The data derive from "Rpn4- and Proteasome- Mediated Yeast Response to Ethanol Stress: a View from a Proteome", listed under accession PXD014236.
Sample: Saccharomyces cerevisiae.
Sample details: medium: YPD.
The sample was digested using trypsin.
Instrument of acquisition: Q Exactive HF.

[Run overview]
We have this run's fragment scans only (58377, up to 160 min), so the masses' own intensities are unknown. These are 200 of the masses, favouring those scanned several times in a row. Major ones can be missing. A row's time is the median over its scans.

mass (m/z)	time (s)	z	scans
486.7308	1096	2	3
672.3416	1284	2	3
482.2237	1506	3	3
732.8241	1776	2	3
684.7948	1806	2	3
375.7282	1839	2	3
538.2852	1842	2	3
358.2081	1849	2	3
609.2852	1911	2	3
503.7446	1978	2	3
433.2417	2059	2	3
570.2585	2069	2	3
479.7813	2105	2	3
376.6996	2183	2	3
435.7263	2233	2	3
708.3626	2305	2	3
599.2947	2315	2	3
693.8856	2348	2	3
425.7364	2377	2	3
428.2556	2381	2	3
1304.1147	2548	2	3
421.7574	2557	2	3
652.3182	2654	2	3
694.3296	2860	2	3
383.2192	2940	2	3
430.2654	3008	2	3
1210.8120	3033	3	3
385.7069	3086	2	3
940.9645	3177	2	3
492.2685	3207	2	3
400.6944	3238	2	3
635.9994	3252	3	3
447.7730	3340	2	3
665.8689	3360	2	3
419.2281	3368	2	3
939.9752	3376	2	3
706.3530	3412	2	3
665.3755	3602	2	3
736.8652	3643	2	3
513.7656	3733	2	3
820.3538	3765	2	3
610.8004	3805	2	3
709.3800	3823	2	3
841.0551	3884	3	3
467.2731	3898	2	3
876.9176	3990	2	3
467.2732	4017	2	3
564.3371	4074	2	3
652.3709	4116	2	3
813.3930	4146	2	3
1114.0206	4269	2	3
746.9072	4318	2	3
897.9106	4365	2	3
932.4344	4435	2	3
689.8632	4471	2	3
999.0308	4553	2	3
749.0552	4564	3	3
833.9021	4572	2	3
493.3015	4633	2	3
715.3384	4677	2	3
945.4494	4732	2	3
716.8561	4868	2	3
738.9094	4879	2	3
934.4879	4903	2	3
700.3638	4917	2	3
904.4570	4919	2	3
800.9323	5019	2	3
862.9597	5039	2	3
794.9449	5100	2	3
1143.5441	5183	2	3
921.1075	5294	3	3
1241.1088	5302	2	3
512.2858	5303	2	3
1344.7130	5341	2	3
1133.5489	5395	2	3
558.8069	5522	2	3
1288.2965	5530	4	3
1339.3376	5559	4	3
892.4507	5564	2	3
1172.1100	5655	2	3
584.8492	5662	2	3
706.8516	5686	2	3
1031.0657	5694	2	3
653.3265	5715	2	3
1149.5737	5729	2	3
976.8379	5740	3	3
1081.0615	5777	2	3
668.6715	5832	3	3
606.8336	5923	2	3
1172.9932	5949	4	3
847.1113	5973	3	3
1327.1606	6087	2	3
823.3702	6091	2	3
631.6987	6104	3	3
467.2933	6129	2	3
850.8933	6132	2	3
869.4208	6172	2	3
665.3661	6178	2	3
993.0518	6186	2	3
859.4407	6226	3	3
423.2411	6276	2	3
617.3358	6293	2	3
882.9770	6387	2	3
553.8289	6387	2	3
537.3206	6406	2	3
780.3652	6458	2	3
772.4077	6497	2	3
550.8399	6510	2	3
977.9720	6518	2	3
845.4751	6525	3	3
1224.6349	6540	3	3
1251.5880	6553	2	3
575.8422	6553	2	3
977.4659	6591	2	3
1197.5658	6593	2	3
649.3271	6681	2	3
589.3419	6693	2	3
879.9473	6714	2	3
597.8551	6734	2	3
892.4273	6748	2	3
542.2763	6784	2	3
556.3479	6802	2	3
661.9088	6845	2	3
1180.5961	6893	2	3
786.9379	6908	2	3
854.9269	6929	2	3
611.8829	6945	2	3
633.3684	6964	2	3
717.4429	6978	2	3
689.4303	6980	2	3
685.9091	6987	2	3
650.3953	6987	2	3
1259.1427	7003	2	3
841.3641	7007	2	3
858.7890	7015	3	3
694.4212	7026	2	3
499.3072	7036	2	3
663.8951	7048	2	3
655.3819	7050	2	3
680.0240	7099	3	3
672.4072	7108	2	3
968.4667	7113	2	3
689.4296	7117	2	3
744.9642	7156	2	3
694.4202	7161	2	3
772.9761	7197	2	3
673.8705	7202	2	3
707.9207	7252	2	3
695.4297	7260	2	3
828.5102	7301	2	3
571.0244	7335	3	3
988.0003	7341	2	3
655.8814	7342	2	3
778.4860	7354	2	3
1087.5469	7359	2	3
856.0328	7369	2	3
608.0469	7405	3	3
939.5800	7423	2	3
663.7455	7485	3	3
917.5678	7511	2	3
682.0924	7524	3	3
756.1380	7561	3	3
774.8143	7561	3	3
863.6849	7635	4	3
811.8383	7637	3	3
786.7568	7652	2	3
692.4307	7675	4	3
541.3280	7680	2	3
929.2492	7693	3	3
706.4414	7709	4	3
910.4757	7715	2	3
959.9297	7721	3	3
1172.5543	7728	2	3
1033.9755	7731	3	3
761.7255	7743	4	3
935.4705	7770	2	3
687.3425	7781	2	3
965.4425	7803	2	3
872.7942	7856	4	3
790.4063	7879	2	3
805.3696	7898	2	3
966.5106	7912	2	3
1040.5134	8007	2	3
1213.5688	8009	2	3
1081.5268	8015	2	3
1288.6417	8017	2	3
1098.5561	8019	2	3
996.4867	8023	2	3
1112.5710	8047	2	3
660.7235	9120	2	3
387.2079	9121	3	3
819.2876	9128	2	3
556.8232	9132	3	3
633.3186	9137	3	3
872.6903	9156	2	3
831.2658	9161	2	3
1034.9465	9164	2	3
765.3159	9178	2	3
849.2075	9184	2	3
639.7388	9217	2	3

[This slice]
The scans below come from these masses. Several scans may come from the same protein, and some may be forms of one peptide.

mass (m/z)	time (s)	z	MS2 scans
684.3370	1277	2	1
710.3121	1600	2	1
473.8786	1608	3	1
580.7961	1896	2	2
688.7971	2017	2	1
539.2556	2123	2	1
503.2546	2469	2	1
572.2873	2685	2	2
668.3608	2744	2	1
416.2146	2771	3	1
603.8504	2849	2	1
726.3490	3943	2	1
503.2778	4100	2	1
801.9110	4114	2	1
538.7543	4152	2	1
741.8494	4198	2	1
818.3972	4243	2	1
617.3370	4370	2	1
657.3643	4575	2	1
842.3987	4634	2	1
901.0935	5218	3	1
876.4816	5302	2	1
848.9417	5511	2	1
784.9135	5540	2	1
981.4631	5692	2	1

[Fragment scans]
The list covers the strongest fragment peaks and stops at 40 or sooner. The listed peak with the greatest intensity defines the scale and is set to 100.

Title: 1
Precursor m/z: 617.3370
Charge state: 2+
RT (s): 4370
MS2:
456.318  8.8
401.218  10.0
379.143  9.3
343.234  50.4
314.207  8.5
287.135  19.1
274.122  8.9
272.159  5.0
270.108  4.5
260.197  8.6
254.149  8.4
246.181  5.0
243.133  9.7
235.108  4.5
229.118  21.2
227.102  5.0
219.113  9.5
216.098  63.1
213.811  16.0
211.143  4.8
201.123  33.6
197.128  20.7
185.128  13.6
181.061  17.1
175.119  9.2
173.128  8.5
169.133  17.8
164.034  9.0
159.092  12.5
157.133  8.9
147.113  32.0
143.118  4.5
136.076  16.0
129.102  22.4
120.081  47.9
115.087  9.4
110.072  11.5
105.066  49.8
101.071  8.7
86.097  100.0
What each peak is: 86.097 = imm(L/I); 101.071 = imm(Q); 120.081 = imm(F); 129.102 = y_1-H2O; 147.113 = y_1; 169.133 = internal-PV-CO; 197.128 = internal-PV; 211.143 = internal-LP; 216.098 = b_2; 219.113 = internal-AF; 246.181 = y_2; 270.108 = b_3-NH3; 274.122 = internal-C[+57.0215]L; 287.135 = b_3; 343.234 = y_3; 379.143 = internal-FAC[+57.0215]; 456.318 = y_4
Candidate sequences:
1. SQAFAC[+57.0215]LLPVK, probability 0.99

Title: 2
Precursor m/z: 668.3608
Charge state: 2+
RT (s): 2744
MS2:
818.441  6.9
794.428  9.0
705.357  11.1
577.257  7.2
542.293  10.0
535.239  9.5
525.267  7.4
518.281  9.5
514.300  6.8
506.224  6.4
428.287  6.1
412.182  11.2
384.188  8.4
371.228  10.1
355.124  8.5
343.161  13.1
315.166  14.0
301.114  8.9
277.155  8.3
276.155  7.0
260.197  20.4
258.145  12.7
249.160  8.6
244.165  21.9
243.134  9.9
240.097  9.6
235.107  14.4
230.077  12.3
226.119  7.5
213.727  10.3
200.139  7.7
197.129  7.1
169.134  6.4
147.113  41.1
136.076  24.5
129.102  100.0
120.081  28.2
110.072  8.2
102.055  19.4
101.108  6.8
What each peak is: 101.108 = a_1; 102.055 = imm(E); 129.102 = y_1-H2O; 136.076 = imm(Y); 147.113 = y_1; 200.139 = b_2; 260.197 = y_2; 301.114 = internal-ADN; 315.166 = b_3; 343.161 = internal-DNI; 371.228 = y_3-H2O; 412.182 = b_4-NH3; 506.224 = internal-DNIY; 514.300 = a_5; 518.281 = y_4; 525.267 = b_5-NH3; 535.239 = internal-YIEE; 542.293 = b_5; 705.357 = b_6; 794.428 = y_6; 818.441 = b_7
Candidate sequences:
1. KADNIYIEEIK, probability 0.99

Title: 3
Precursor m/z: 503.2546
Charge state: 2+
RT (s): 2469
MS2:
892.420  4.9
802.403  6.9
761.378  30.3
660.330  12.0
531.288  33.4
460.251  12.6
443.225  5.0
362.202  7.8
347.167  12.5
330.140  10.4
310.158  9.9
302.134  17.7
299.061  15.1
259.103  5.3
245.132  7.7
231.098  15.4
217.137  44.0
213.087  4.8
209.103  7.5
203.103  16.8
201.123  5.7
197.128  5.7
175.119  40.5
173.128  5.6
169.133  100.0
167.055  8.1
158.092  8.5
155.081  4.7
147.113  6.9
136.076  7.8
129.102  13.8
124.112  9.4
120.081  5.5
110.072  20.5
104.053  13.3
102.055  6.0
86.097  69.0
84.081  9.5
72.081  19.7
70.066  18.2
What each peak is: 86.097 = imm(L/I); 102.055 = imm(E); 104.053 = imm(M); 158.092 = y_1-NH3; 175.119 = y_1; 203.103 = internal-TE-CO; 213.087 = internal-TE-H2O; 217.137 = a_2; 231.098 = internal-TE; 245.132 = b_2; 302.134 = internal-TEA; 330.140 = y_3-NH3; 347.167 = y_3; 443.225 = y_4-NH3; 460.251 = y_4; 531.288 = y_5; 660.330 = y_6; 761.378 = y_7; 892.420 = y_8
Candidate sequences:
1. LMTEAIGDR, probability 0.99

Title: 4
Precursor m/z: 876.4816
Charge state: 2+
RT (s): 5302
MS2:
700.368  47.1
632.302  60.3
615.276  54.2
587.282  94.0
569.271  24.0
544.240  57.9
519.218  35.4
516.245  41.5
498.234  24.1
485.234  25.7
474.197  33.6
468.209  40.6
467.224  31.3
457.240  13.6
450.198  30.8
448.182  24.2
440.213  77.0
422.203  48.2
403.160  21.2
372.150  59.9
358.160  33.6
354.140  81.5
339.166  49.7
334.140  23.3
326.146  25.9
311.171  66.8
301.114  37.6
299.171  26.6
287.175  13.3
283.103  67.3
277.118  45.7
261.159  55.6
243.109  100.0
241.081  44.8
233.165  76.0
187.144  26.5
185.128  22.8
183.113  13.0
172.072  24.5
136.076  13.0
What each peak is: nothing assigned
Candidate sequences: unassigned

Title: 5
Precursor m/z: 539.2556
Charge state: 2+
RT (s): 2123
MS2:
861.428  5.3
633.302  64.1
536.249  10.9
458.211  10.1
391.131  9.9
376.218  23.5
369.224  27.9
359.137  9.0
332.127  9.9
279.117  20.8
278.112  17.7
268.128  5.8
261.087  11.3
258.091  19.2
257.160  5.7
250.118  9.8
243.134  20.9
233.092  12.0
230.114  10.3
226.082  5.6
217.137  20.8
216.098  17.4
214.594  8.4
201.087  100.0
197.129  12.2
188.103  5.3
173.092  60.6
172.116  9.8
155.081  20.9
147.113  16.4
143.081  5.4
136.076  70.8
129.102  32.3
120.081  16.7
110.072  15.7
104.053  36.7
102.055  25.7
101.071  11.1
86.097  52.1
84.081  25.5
What each peak is: 84.081 = imm(K-NH3); 86.097 = imm(L/I); 101.071 = imm(Q); 102.055 = imm(E); 104.053 = imm(M); 129.102 = y_1-H2O; 147.113 = y_1; 173.092 = a_2; 201.087 = b_2; 230.114 = internal-TQ; 257.160 = y_2-H2O; 258.091 = internal-PC[+57.0215]; 332.127 = b_3; 359.137 = internal-PC[+57.0215]T; 376.218 = y_3; 536.249 = y_4; 633.302 = y_5
Candidate sequences:
1. AEMLPC[+57.0215]TQK, probability 0.99

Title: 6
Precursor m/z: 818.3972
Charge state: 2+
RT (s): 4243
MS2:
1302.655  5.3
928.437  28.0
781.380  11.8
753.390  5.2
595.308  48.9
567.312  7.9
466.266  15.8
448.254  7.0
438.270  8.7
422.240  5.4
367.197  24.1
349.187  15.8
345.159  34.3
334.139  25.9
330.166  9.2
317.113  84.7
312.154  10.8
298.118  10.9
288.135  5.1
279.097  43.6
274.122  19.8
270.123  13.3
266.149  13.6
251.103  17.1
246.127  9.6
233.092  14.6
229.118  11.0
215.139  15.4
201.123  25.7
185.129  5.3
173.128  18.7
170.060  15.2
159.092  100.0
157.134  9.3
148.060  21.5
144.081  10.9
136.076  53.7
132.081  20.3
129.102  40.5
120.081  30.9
What each peak is: 136.076 = imm(Y); 148.060 = y_1; 159.092 = imm(W); 251.103 = a_2; 266.149 = internal-PPA; 279.097 = b_2; 312.154 = internal-DIT-H2O; 330.166 = internal-DIT; 334.139 = y_2; 367.197 = internal-PPAT; 466.266 = internal-PPATV; 595.308 = internal-PPATVE; 928.437 = y_8; 1302.655 = b_12
Candidate sequences:
1. YDITSKPPATVEWE, probability 0.70

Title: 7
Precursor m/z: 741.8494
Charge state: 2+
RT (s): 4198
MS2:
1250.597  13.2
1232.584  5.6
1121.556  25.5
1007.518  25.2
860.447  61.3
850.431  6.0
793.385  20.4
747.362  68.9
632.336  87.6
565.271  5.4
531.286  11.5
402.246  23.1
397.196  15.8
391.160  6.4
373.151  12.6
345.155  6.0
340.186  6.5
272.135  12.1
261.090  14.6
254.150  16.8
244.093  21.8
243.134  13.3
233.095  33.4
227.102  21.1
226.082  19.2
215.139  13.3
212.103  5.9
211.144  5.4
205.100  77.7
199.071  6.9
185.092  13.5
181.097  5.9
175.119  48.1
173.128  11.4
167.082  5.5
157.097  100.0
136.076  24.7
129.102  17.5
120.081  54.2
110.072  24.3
What each peak is: 120.081 = imm(F); 175.119 = y_1; 205.100 = a_2; 215.139 = internal-EI-CO; 226.082 = internal-EN-H2O; 233.095 = b_2; 243.134 = internal-EI; 244.093 = internal-EN; 261.090 = internal-ME; 272.135 = y_2-NH3; 373.151 = internal-ENF-H2O; 391.160 = internal-ENF; 402.246 = y_3; 531.286 = y_4; 632.336 = y_5; 747.362 = y_6; 860.447 = y_7; 1007.518 = y_8; 1121.556 = y_9; 1232.584 = y_10-H2O; 1250.597 = y_10
Candidate sequences:
1. TMENFIDTEINR, probability 0.99

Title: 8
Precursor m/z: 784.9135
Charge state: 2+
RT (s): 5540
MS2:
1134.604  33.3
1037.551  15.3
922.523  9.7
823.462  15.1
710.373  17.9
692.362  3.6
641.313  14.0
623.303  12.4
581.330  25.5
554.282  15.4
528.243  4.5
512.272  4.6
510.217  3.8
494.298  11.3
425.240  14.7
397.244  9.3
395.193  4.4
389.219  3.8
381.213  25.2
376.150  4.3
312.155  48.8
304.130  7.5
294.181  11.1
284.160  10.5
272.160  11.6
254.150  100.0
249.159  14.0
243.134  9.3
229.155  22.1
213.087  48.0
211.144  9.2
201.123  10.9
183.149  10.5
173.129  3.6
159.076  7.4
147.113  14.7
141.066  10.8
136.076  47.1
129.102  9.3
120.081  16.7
What each peak is: 120.081 = imm(F); 129.102 = y_1-H2O; 136.076 = imm(Y); 141.066 = b_2-H2O; 147.113 = y_1; 159.076 = b_2; 173.129 = internal-SI-CO; 201.123 = internal-SI; 213.087 = internal-PD; 243.134 = internal-IE; 254.150 = b_3-H2O; 272.160 = b_3; 294.181 = y_2; 312.155 = internal-PDV; 376.150 = internal-YPD; 381.213 = y_3; 425.240 = internal-PDVI; 494.298 = y_4; 554.282 = internal-PDVIE; 581.330 = y_5; 641.313 = internal-PDVIES; 692.362 = y_6-H2O; 710.373 = y_6; 823.462 = y_7; 922.523 = y_8; 1037.551 = y_9; 1134.604 = y_10
Candidate sequences:
1. GTLYPDVIESISFK, probability 0.99

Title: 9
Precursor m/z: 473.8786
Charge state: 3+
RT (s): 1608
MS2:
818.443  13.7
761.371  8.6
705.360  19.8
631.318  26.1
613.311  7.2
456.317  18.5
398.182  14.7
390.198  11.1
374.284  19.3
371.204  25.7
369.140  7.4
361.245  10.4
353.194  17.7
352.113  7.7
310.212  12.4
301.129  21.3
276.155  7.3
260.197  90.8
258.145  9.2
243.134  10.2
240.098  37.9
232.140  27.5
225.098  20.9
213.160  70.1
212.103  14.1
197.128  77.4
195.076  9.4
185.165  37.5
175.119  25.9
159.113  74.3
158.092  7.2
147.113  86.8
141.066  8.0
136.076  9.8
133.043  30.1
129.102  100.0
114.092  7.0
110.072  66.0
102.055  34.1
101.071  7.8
What each peak is: 101.071 = imm(Q); 102.055 = a_1; 110.072 = imm(H); 129.102 = y_1-H2O; 133.043 = imm(C(cam)); 136.076 = imm(Y); 147.113 = y_1; 243.134 = b_2; 353.194 = y_3-H2O; 371.204 = y_3; 398.182 = internal-PYH; 613.311 = y_5-H2O; 631.318 = y_5
Candidate sequences:
1. ELEQEC[+57.0215]PYHSK, probability 0.90

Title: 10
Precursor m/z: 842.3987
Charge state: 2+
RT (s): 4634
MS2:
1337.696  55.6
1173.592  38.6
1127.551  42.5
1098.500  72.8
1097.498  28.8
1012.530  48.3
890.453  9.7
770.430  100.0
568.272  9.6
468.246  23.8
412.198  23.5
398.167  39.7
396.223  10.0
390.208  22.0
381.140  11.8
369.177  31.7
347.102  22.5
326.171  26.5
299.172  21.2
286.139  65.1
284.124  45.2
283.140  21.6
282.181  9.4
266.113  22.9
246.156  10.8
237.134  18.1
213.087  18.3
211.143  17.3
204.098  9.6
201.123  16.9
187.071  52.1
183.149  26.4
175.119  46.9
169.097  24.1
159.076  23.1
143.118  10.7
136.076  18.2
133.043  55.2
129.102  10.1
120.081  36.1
What each peak is: 133.043 = imm(C(cam)); 159.076 = a_2; 175.119 = y_1; 187.071 = b_2; 246.156 = y_2; 326.171 = internal-PLD; 347.102 = b_3; 412.198 = internal-QPW; 568.272 = internal-PLDNQ; 770.430 = y_6; 1012.530 = y_8; 1127.551 = y_9; 1337.696 = y_11
Candidate sequences:
1. DAC[+57.0215]PLDNQPWQLAR, probability 0.99

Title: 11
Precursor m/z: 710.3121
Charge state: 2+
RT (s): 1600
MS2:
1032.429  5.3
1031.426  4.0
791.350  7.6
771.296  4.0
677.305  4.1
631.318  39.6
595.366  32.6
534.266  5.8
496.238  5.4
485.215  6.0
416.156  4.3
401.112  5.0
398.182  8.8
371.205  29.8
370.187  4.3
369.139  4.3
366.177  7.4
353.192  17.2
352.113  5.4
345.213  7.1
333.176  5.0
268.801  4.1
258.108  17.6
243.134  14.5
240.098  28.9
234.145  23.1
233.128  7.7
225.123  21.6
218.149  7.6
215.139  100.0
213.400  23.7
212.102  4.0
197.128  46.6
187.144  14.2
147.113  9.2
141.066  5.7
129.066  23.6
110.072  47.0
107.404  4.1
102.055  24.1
The same neutral mass as scan 9, at another charge and at about the same time. Shared peaks include scan 9's b_2, y_1, y_3 and y_5.
What each peak is: 102.055 = a_1; 110.072 = imm(H); 147.113 = y_1; 215.139 = a_2; 225.123 = b_2-H2O; 234.145 = y_2; 240.098 = internal-EQ-H2O; 243.134 = b_2; 258.108 = internal-EQ; 353.192 = y_3-H2O; 371.205 = y_3; 398.182 = internal-PYH; 485.215 = internal-PYHS; 534.266 = y_4; 631.318 = y_5; 771.296 = b_6-H2O; 791.350 = y_6
Candidate sequences:
1. ELEQEC[+57.0215]PYHSK, probability 0.99

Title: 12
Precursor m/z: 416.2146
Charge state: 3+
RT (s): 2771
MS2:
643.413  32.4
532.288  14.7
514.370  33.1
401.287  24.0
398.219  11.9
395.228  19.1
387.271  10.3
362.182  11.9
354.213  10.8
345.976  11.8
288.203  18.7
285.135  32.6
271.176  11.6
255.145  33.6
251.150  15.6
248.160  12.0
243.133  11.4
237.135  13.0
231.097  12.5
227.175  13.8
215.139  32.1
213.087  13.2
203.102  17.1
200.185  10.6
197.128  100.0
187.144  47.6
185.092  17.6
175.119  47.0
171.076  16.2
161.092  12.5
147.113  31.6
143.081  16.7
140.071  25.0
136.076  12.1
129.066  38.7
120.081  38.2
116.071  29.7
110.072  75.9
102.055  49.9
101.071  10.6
What each peak is: 102.055 = a_1; 110.072 = imm(H); 116.071 = y_2-NH3^2; 120.081 = imm(F); 147.113 = y_1; 215.139 = a_2; 243.133 = b_2; 248.160 = y_2; 395.228 = y_3; 398.219 = internal-IHF; 532.288 = y_4
Candidate sequences:
1. EIETEIHFTK, probability 0.98

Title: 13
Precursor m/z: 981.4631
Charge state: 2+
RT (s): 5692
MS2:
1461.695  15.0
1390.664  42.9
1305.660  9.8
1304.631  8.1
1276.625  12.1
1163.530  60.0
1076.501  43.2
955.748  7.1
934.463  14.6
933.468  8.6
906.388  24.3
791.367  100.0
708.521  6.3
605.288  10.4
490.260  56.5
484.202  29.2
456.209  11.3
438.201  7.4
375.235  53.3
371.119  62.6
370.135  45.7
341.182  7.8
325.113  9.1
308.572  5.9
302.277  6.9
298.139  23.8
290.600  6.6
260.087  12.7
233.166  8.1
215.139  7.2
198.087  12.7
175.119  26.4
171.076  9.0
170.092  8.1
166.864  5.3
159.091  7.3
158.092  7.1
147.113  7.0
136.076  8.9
What each peak is: 158.092 = y_1-NH3; 159.091 = imm(W); 175.119 = y_1; 198.087 = b_2-H2O; 260.087 = internal-SGD; 370.135 = b_4-H2O; 371.119 = b_4-NH3; 375.235 = y_3; 484.202 = b_5-NH3; 490.260 = y_4; 605.288 = y_5; 791.367 = y_6; 906.388 = y_7; 1076.501 = y_9; 1163.530 = y_10; 1276.625 = y_11; 1390.664 = y_12; 1461.695 = y_13
Candidate sequences:
1. QSGDLANLSGLDWDDLSR, probability 0.99

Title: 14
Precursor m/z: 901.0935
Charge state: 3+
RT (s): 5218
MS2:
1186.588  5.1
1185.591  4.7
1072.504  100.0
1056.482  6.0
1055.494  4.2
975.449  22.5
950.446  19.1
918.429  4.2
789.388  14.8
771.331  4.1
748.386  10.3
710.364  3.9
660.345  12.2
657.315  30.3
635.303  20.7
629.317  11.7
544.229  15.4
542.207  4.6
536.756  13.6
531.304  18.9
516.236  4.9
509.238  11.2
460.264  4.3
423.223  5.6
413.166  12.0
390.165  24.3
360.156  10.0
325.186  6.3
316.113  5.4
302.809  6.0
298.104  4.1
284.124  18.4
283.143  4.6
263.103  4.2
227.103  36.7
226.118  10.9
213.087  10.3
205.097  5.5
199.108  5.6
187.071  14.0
What each peak is: 187.071 = internal-GE; 226.118 = internal-PQ; 284.124 = internal-PGE; 298.104 = internal-GEE-H2O; 316.113 = internal-GEE; 325.186 = internal-PQV; 413.166 = internal-PGEE; 460.264 = y_3; 516.236 = a_4; 531.304 = y_4; 536.756 = y_9^2; 542.207 = internal-PGEEE; 544.229 = b_4; 629.317 = a_5; 657.315 = b_5; 660.345 = y_5; 789.388 = y_6; 918.429 = y_7; 975.449 = y_8; 1072.504 = y_9; 1185.591 = y_10; 1186.588 = y_10+i
Candidate sequences:
1. GWYHIPQVGEEGYIPGEEEAWVR, probability 0.90

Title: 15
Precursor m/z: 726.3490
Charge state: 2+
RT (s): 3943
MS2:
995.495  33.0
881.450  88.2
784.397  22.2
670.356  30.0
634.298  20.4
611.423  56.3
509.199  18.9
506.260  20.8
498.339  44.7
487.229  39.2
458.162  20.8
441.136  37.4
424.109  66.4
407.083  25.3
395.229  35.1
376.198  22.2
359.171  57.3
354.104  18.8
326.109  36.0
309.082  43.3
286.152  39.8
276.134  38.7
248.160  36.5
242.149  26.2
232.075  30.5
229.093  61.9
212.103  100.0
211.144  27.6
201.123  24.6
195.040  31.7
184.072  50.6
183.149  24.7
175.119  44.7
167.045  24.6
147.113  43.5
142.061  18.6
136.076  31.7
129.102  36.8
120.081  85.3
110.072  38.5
What each peak is: 120.081 = imm(F); 129.102 = y_1-H2O; 147.113 = y_1; 229.093 = b_2; 248.160 = y_2; 326.109 = b_3-NH3; 359.171 = internal-PNF; 395.229 = y_3; 441.136 = b_4-NH3; 458.162 = b_4; 487.229 = internal-PNFQ; 506.260 = y_4-NH3; 634.298 = internal-PNFQF; 670.356 = y_5; 784.397 = y_6; 881.450 = y_7
Candidate sequences:
1. NNNDLPNFQFTK, probability 0.99

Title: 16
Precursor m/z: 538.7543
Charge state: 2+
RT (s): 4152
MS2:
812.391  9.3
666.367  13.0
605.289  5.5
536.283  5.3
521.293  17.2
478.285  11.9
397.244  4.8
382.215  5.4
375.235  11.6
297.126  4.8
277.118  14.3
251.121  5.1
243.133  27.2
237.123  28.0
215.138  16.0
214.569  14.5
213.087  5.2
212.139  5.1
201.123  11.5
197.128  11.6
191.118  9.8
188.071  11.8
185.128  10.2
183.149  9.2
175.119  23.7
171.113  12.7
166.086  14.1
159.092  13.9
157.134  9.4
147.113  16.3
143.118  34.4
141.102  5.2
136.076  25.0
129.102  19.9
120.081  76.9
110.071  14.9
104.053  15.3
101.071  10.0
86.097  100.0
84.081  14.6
Relative to scan 13, this peptide measures about 885.42 Da lighter. The peaks in common include that scan's y_1, y_3 and y_5.
What each peak is: 86.097 = imm(L/I); 143.118 = a_2; 159.092 = imm(W); 171.113 = b_2; 175.119 = y_1; 237.123 = y_4-NH3^2; 375.235 = y_3; 605.289 = y_5
Candidate sequences:
1. GLDWDDLSR, probability 0.95

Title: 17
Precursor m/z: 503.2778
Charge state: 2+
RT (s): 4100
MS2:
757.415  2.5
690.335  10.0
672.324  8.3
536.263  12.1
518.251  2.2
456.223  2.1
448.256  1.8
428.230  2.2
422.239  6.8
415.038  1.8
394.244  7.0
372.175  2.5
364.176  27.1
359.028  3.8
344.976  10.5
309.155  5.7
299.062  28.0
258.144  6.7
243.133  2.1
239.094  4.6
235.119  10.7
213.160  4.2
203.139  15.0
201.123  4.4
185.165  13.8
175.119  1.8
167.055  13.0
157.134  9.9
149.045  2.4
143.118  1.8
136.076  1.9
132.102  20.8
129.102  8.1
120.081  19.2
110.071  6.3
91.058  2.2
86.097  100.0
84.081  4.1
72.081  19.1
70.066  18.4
What each peak is: 70.066 = imm(P); 86.097 = imm(L/I); 110.071 = imm(H); 120.081 = imm(F); 132.102 = y_1; 203.139 = y_2; 235.119 = b_2; 309.155 = internal-PGPG; 364.176 = b_3-H2O; 422.239 = internal-PGPGI; 518.251 = b_5-H2O; 536.263 = b_5; 672.324 = b_7-H2O; 690.335 = b_7
Candidate sequences:
1. HPFPGPGIAI, probability 0.99

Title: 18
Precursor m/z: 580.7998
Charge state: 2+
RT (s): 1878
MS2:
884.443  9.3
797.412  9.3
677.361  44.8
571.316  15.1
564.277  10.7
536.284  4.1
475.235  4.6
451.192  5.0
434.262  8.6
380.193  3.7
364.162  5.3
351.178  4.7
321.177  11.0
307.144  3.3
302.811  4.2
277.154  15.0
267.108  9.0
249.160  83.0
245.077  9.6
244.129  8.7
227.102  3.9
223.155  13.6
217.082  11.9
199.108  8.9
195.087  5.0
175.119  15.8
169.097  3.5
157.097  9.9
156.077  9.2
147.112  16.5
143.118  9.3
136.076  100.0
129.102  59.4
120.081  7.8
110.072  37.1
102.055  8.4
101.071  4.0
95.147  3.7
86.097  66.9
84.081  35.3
What each peak is: 84.081 = imm(K-NH3); 86.097 = imm(L/I); 102.055 = imm(E); 110.072 = imm(H); 129.102 = y_1-H2O; 136.076 = imm(Y); 147.112 = y_1; 199.108 = internal-PE-CO; 227.102 = internal-PE; 249.160 = a_2; 267.108 = internal-EH; 277.154 = b_2; 321.177 = y_3; 364.162 = internal-PEH; 380.193 = internal-EHL; 434.262 = y_4; 451.192 = internal-SPEH; 564.277 = internal-PEHLS; 571.316 = y_5; 797.412 = y_7; 884.443 = y_8
Candidate sequences:
1. YISPEHLSSK, probability 0.99

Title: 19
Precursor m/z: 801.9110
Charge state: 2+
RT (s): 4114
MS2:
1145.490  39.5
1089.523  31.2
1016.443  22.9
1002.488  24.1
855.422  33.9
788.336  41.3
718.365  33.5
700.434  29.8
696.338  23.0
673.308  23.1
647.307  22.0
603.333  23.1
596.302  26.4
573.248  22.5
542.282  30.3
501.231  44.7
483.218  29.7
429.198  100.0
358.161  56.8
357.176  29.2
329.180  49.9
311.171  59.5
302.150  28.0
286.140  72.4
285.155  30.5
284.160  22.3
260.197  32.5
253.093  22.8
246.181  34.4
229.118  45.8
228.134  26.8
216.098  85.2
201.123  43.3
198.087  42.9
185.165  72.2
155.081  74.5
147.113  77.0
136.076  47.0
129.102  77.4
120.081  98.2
What each peak is: 120.081 = imm(F); 129.102 = y_1-H2O; 147.113 = y_1; 185.165 = a_2; 246.181 = y_2; 302.150 = internal-PGF; 358.161 = internal-VEE; 603.333 = y_5; 647.307 = y_11^2; 673.308 = internal-PGFSFH; 718.365 = y_6; 855.422 = y_7; 1002.488 = y_8; 1089.523 = y_9
Candidate sequences:
1. VLPGFSFHDVEEVK, probability 0.99

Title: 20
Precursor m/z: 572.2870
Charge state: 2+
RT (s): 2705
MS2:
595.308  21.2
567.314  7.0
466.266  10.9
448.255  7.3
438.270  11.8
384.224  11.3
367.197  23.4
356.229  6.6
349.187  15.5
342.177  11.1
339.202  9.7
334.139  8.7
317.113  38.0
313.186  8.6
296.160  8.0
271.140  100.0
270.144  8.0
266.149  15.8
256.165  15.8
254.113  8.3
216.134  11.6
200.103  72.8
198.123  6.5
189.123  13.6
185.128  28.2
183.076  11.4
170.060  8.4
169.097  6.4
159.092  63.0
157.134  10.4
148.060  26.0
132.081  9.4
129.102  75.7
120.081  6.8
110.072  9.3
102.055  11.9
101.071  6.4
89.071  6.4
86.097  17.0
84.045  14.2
What each peak is: 84.045 = imm(E-H2O); 102.055 = imm(E); 148.060 = y_1; 159.092 = imm(W); 198.123 = b_2-H2O; 216.134 = b_2; 296.160 = b_3-NH3; 313.186 = b_3; 334.139 = y_2
Candidate sequences:
1. SKPPATVEWE, probability 0.45

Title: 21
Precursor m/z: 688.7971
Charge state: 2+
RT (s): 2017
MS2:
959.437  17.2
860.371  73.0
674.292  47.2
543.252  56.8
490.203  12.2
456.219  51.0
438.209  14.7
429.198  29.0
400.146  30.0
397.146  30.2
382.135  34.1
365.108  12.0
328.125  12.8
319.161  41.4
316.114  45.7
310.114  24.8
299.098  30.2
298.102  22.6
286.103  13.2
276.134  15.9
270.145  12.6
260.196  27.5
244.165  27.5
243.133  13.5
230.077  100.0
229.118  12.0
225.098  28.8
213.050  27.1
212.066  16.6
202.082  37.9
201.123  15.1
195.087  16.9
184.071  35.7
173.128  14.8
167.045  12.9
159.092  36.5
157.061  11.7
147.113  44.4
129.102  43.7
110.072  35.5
What each peak is: 110.072 = imm(H); 129.102 = y_1-H2O; 147.113 = y_1; 159.092 = imm(W); 173.128 = internal-TV-CO; 195.087 = internal-HG; 201.123 = internal-TV; 202.082 = a_2; 212.066 = b_2-H2O; 213.050 = b_2-NH3; 225.098 = internal-SH; 230.077 = b_2; 299.098 = b_3-H2O; 310.114 = internal-HGD; 319.161 = y_3; 397.146 = internal-SHGD; 400.146 = b_4-H2O; 438.209 = y_4-H2O; 456.219 = y_4; 543.252 = y_5; 674.292 = y_6; 860.371 = y_7; 959.437 = y_8
Candidate sequences:
1. NDSTVWMSHGDK, probability 0.99

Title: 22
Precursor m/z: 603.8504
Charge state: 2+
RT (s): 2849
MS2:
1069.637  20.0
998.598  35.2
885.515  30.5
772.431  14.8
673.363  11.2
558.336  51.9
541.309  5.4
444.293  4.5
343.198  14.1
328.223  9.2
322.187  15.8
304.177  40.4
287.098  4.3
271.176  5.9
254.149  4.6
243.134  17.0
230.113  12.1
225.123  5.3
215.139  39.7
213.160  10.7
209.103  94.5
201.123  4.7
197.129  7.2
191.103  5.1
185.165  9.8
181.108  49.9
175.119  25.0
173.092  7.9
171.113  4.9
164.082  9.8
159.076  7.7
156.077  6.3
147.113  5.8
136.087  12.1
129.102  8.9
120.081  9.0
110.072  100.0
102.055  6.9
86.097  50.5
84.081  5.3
What each peak is: 86.097 = imm(L/I); 110.072 = imm(H); 175.119 = y_1; 181.108 = a_2; 185.165 = internal-LV-CO; 209.103 = b_2; 213.160 = internal-LV; 271.176 = y_2-NH3; 287.098 = internal-DNG; 304.177 = b_3-H2O; 322.187 = b_3; 444.293 = y_4; 541.309 = y_5-NH3; 558.336 = y_5; 673.363 = y_6; 772.431 = y_7; 885.515 = y_8; 998.598 = y_9; 1069.637 = y_10
Candidate sequences:
1. HAILVDNGVLR, probability 0.99

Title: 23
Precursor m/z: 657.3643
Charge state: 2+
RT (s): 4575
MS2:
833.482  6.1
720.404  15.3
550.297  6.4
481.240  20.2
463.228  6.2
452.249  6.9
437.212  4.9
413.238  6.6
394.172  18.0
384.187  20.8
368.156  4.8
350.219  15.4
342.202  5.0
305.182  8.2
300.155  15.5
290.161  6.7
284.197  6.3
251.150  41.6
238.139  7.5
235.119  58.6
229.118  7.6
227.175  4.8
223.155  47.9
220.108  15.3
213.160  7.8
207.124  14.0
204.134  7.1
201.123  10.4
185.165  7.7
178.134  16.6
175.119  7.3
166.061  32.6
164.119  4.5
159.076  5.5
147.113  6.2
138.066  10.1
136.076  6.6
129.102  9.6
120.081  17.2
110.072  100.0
What each peak is: 110.072 = imm(H); 207.124 = internal-PH-CO; 223.155 = a_2; 227.175 = internal-LL; 229.118 = y_2-H2O; 235.119 = internal-PH; 251.150 = b_2; 284.197 = internal-LLG; 290.161 = b_3-H2O; 300.155 = internal-LGE; 384.187 = y_3; 413.238 = internal-LGEL; 437.212 = b_4; 463.228 = y_4-H2O; 481.240 = y_4; 550.297 = b_5; 720.404 = b_7; 833.482 = b_8
Candidate sequences:
1. HLGELLGIPHDL, probability 0.99

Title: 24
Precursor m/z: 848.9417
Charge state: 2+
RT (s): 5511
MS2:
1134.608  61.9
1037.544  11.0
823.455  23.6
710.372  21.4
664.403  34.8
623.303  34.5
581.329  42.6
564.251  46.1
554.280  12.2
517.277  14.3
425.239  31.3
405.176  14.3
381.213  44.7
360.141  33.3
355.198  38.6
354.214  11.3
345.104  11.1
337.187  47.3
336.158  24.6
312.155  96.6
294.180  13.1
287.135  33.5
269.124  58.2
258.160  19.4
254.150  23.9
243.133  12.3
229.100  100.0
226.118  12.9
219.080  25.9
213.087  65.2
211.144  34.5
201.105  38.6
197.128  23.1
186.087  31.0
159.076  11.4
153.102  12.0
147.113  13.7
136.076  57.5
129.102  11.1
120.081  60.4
Against scan 8, this peptide measures about 128.06 Da heavier. The peaks in common include scan 8's y_1, y_2, y_3, y_5, y_6, y_7, y_9 and y_10. Moved by the same mass: scan 8's b_2 to 287.135 (b_3 here).
What each peak is: 120.081 = imm(F); 129.102 = y_1-H2O; 136.076 = imm(Y); 147.113 = y_1; 186.087 = b_2; 269.124 = b_3-H2O; 287.135 = b_3; 294.180 = y_2; 312.155 = internal-PDV; 381.213 = y_3; 425.239 = internal-PDVI; 554.280 = internal-PDVIE; 581.329 = y_5; 710.372 = y_6; 823.455 = y_7; 1037.544 = y_9; 1134.608 = y_10
Candidate sequences:
1. QGTLYPDVIESISFK, probability 0.99

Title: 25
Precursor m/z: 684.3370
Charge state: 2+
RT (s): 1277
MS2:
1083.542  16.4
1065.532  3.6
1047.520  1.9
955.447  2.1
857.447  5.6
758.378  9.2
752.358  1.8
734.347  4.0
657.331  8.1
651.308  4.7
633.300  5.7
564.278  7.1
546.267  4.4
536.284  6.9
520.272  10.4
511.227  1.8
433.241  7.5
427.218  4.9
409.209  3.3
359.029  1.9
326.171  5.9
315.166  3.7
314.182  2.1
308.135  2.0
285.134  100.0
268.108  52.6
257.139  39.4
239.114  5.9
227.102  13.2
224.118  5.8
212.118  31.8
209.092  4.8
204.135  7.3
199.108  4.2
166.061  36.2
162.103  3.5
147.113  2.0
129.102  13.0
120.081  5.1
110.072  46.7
What each peak is: 110.072 = imm(H); 120.081 = imm(F); 129.102 = y_1-H2O; 147.113 = y_1; 199.108 = internal-PE-CO; 204.135 = y_2; 209.092 = internal-PE-H2O; 227.102 = internal-PE; 239.114 = internal-TH; 257.139 = a_2; 285.134 = b_2; 314.182 = y_3-H2O; 315.166 = y_3-NH3; 326.171 = internal-PEV; 427.218 = internal-PEVT; 433.241 = y_4; 511.227 = b_4; 520.272 = y_5; 564.278 = internal-PEVTH; 651.308 = internal-PEVTHS; 657.331 = y_6; 758.378 = y_7; 857.447 = y_8; 1065.532 = y_10-H2O; 1083.542 = y_10
Candidate sequences:
1. FHPEVTHSTQGK, probability 0.99

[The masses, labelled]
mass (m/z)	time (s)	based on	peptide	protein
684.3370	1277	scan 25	FHPEVTHSTQGK	GUA1
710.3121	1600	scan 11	ELEQEC[+57.0215]PYHSK	TPA1
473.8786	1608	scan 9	ELEQEC[+57.0215]PYHSK	TPA1
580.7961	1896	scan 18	YISPEHLSSK	TPA1
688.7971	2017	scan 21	NDSTVWMSHGDK	GUA1
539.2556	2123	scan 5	AEMLPC[+57.0215]TQK	GUA1
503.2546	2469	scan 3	LMTEAIGDR	GUA1
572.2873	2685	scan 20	SKPPATVEWE (only a guess)	GUA1, if the peptide is right
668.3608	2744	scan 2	KADNIYIEEIK	GUA1
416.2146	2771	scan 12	EIETEIHFTK	TPA1
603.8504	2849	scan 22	HAILVDNGVLR	GUA1
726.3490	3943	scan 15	NNNDLPNFQFTK	TPA1
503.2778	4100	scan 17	HPFPGPGIAI	GUA1
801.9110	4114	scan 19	VLPGFSFHDVEEVK	TPA1
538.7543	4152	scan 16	GLDWDDLSR	TPA1
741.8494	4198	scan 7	TMENFIDTEINR	GUA1
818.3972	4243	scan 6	YDITSKPPATVEWE (uncertain)	GUA1, if the peptide is right
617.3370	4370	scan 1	SQAFAC[+57.0215]LLPVK	GUA1
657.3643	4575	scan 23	HLGELLGIPHDL	GUA1
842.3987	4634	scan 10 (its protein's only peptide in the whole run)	DAC[+57.0215]PLDNQPWQLAR	HRT1 (rests on one peptide)
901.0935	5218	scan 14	GWYHIPQVGEEGYIPGEEEAWVR	TPA1
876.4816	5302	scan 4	unknown	-
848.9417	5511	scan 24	QGTLYPDVIESISFK	GUA1
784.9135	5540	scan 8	GTLYPDVIESISFK	GUA1
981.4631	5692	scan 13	QSGDLANLSGLDWDDLSR	TPA1

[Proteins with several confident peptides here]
- Scans 1, 2, 3, 5, 7, 8, 17, 21, 22, 23, 24 and 25: 12 peptides of GMP synthase [glutamine-hydrolyzing] (GUA1, P38625). These scans cover residues 38-46, 130-141, 175-186, 204-215, 242-250, 252-262, 335-349, 386-397, 401-410, 426-436 and 445-455 of its 525 residues. Scans 6 and 20 may belong here too.
- Scans 9, 11, 12, 13, 14, 15, 16, 18 and 19: 8 peptides of Prolyl 3,4-dihydroxylase TPA1 (TPA1, P40032). These scans cover residues 73-82, 92-109, 220-233, 243-265, 341-350, 387-397 and 436-447 of its 644 residues.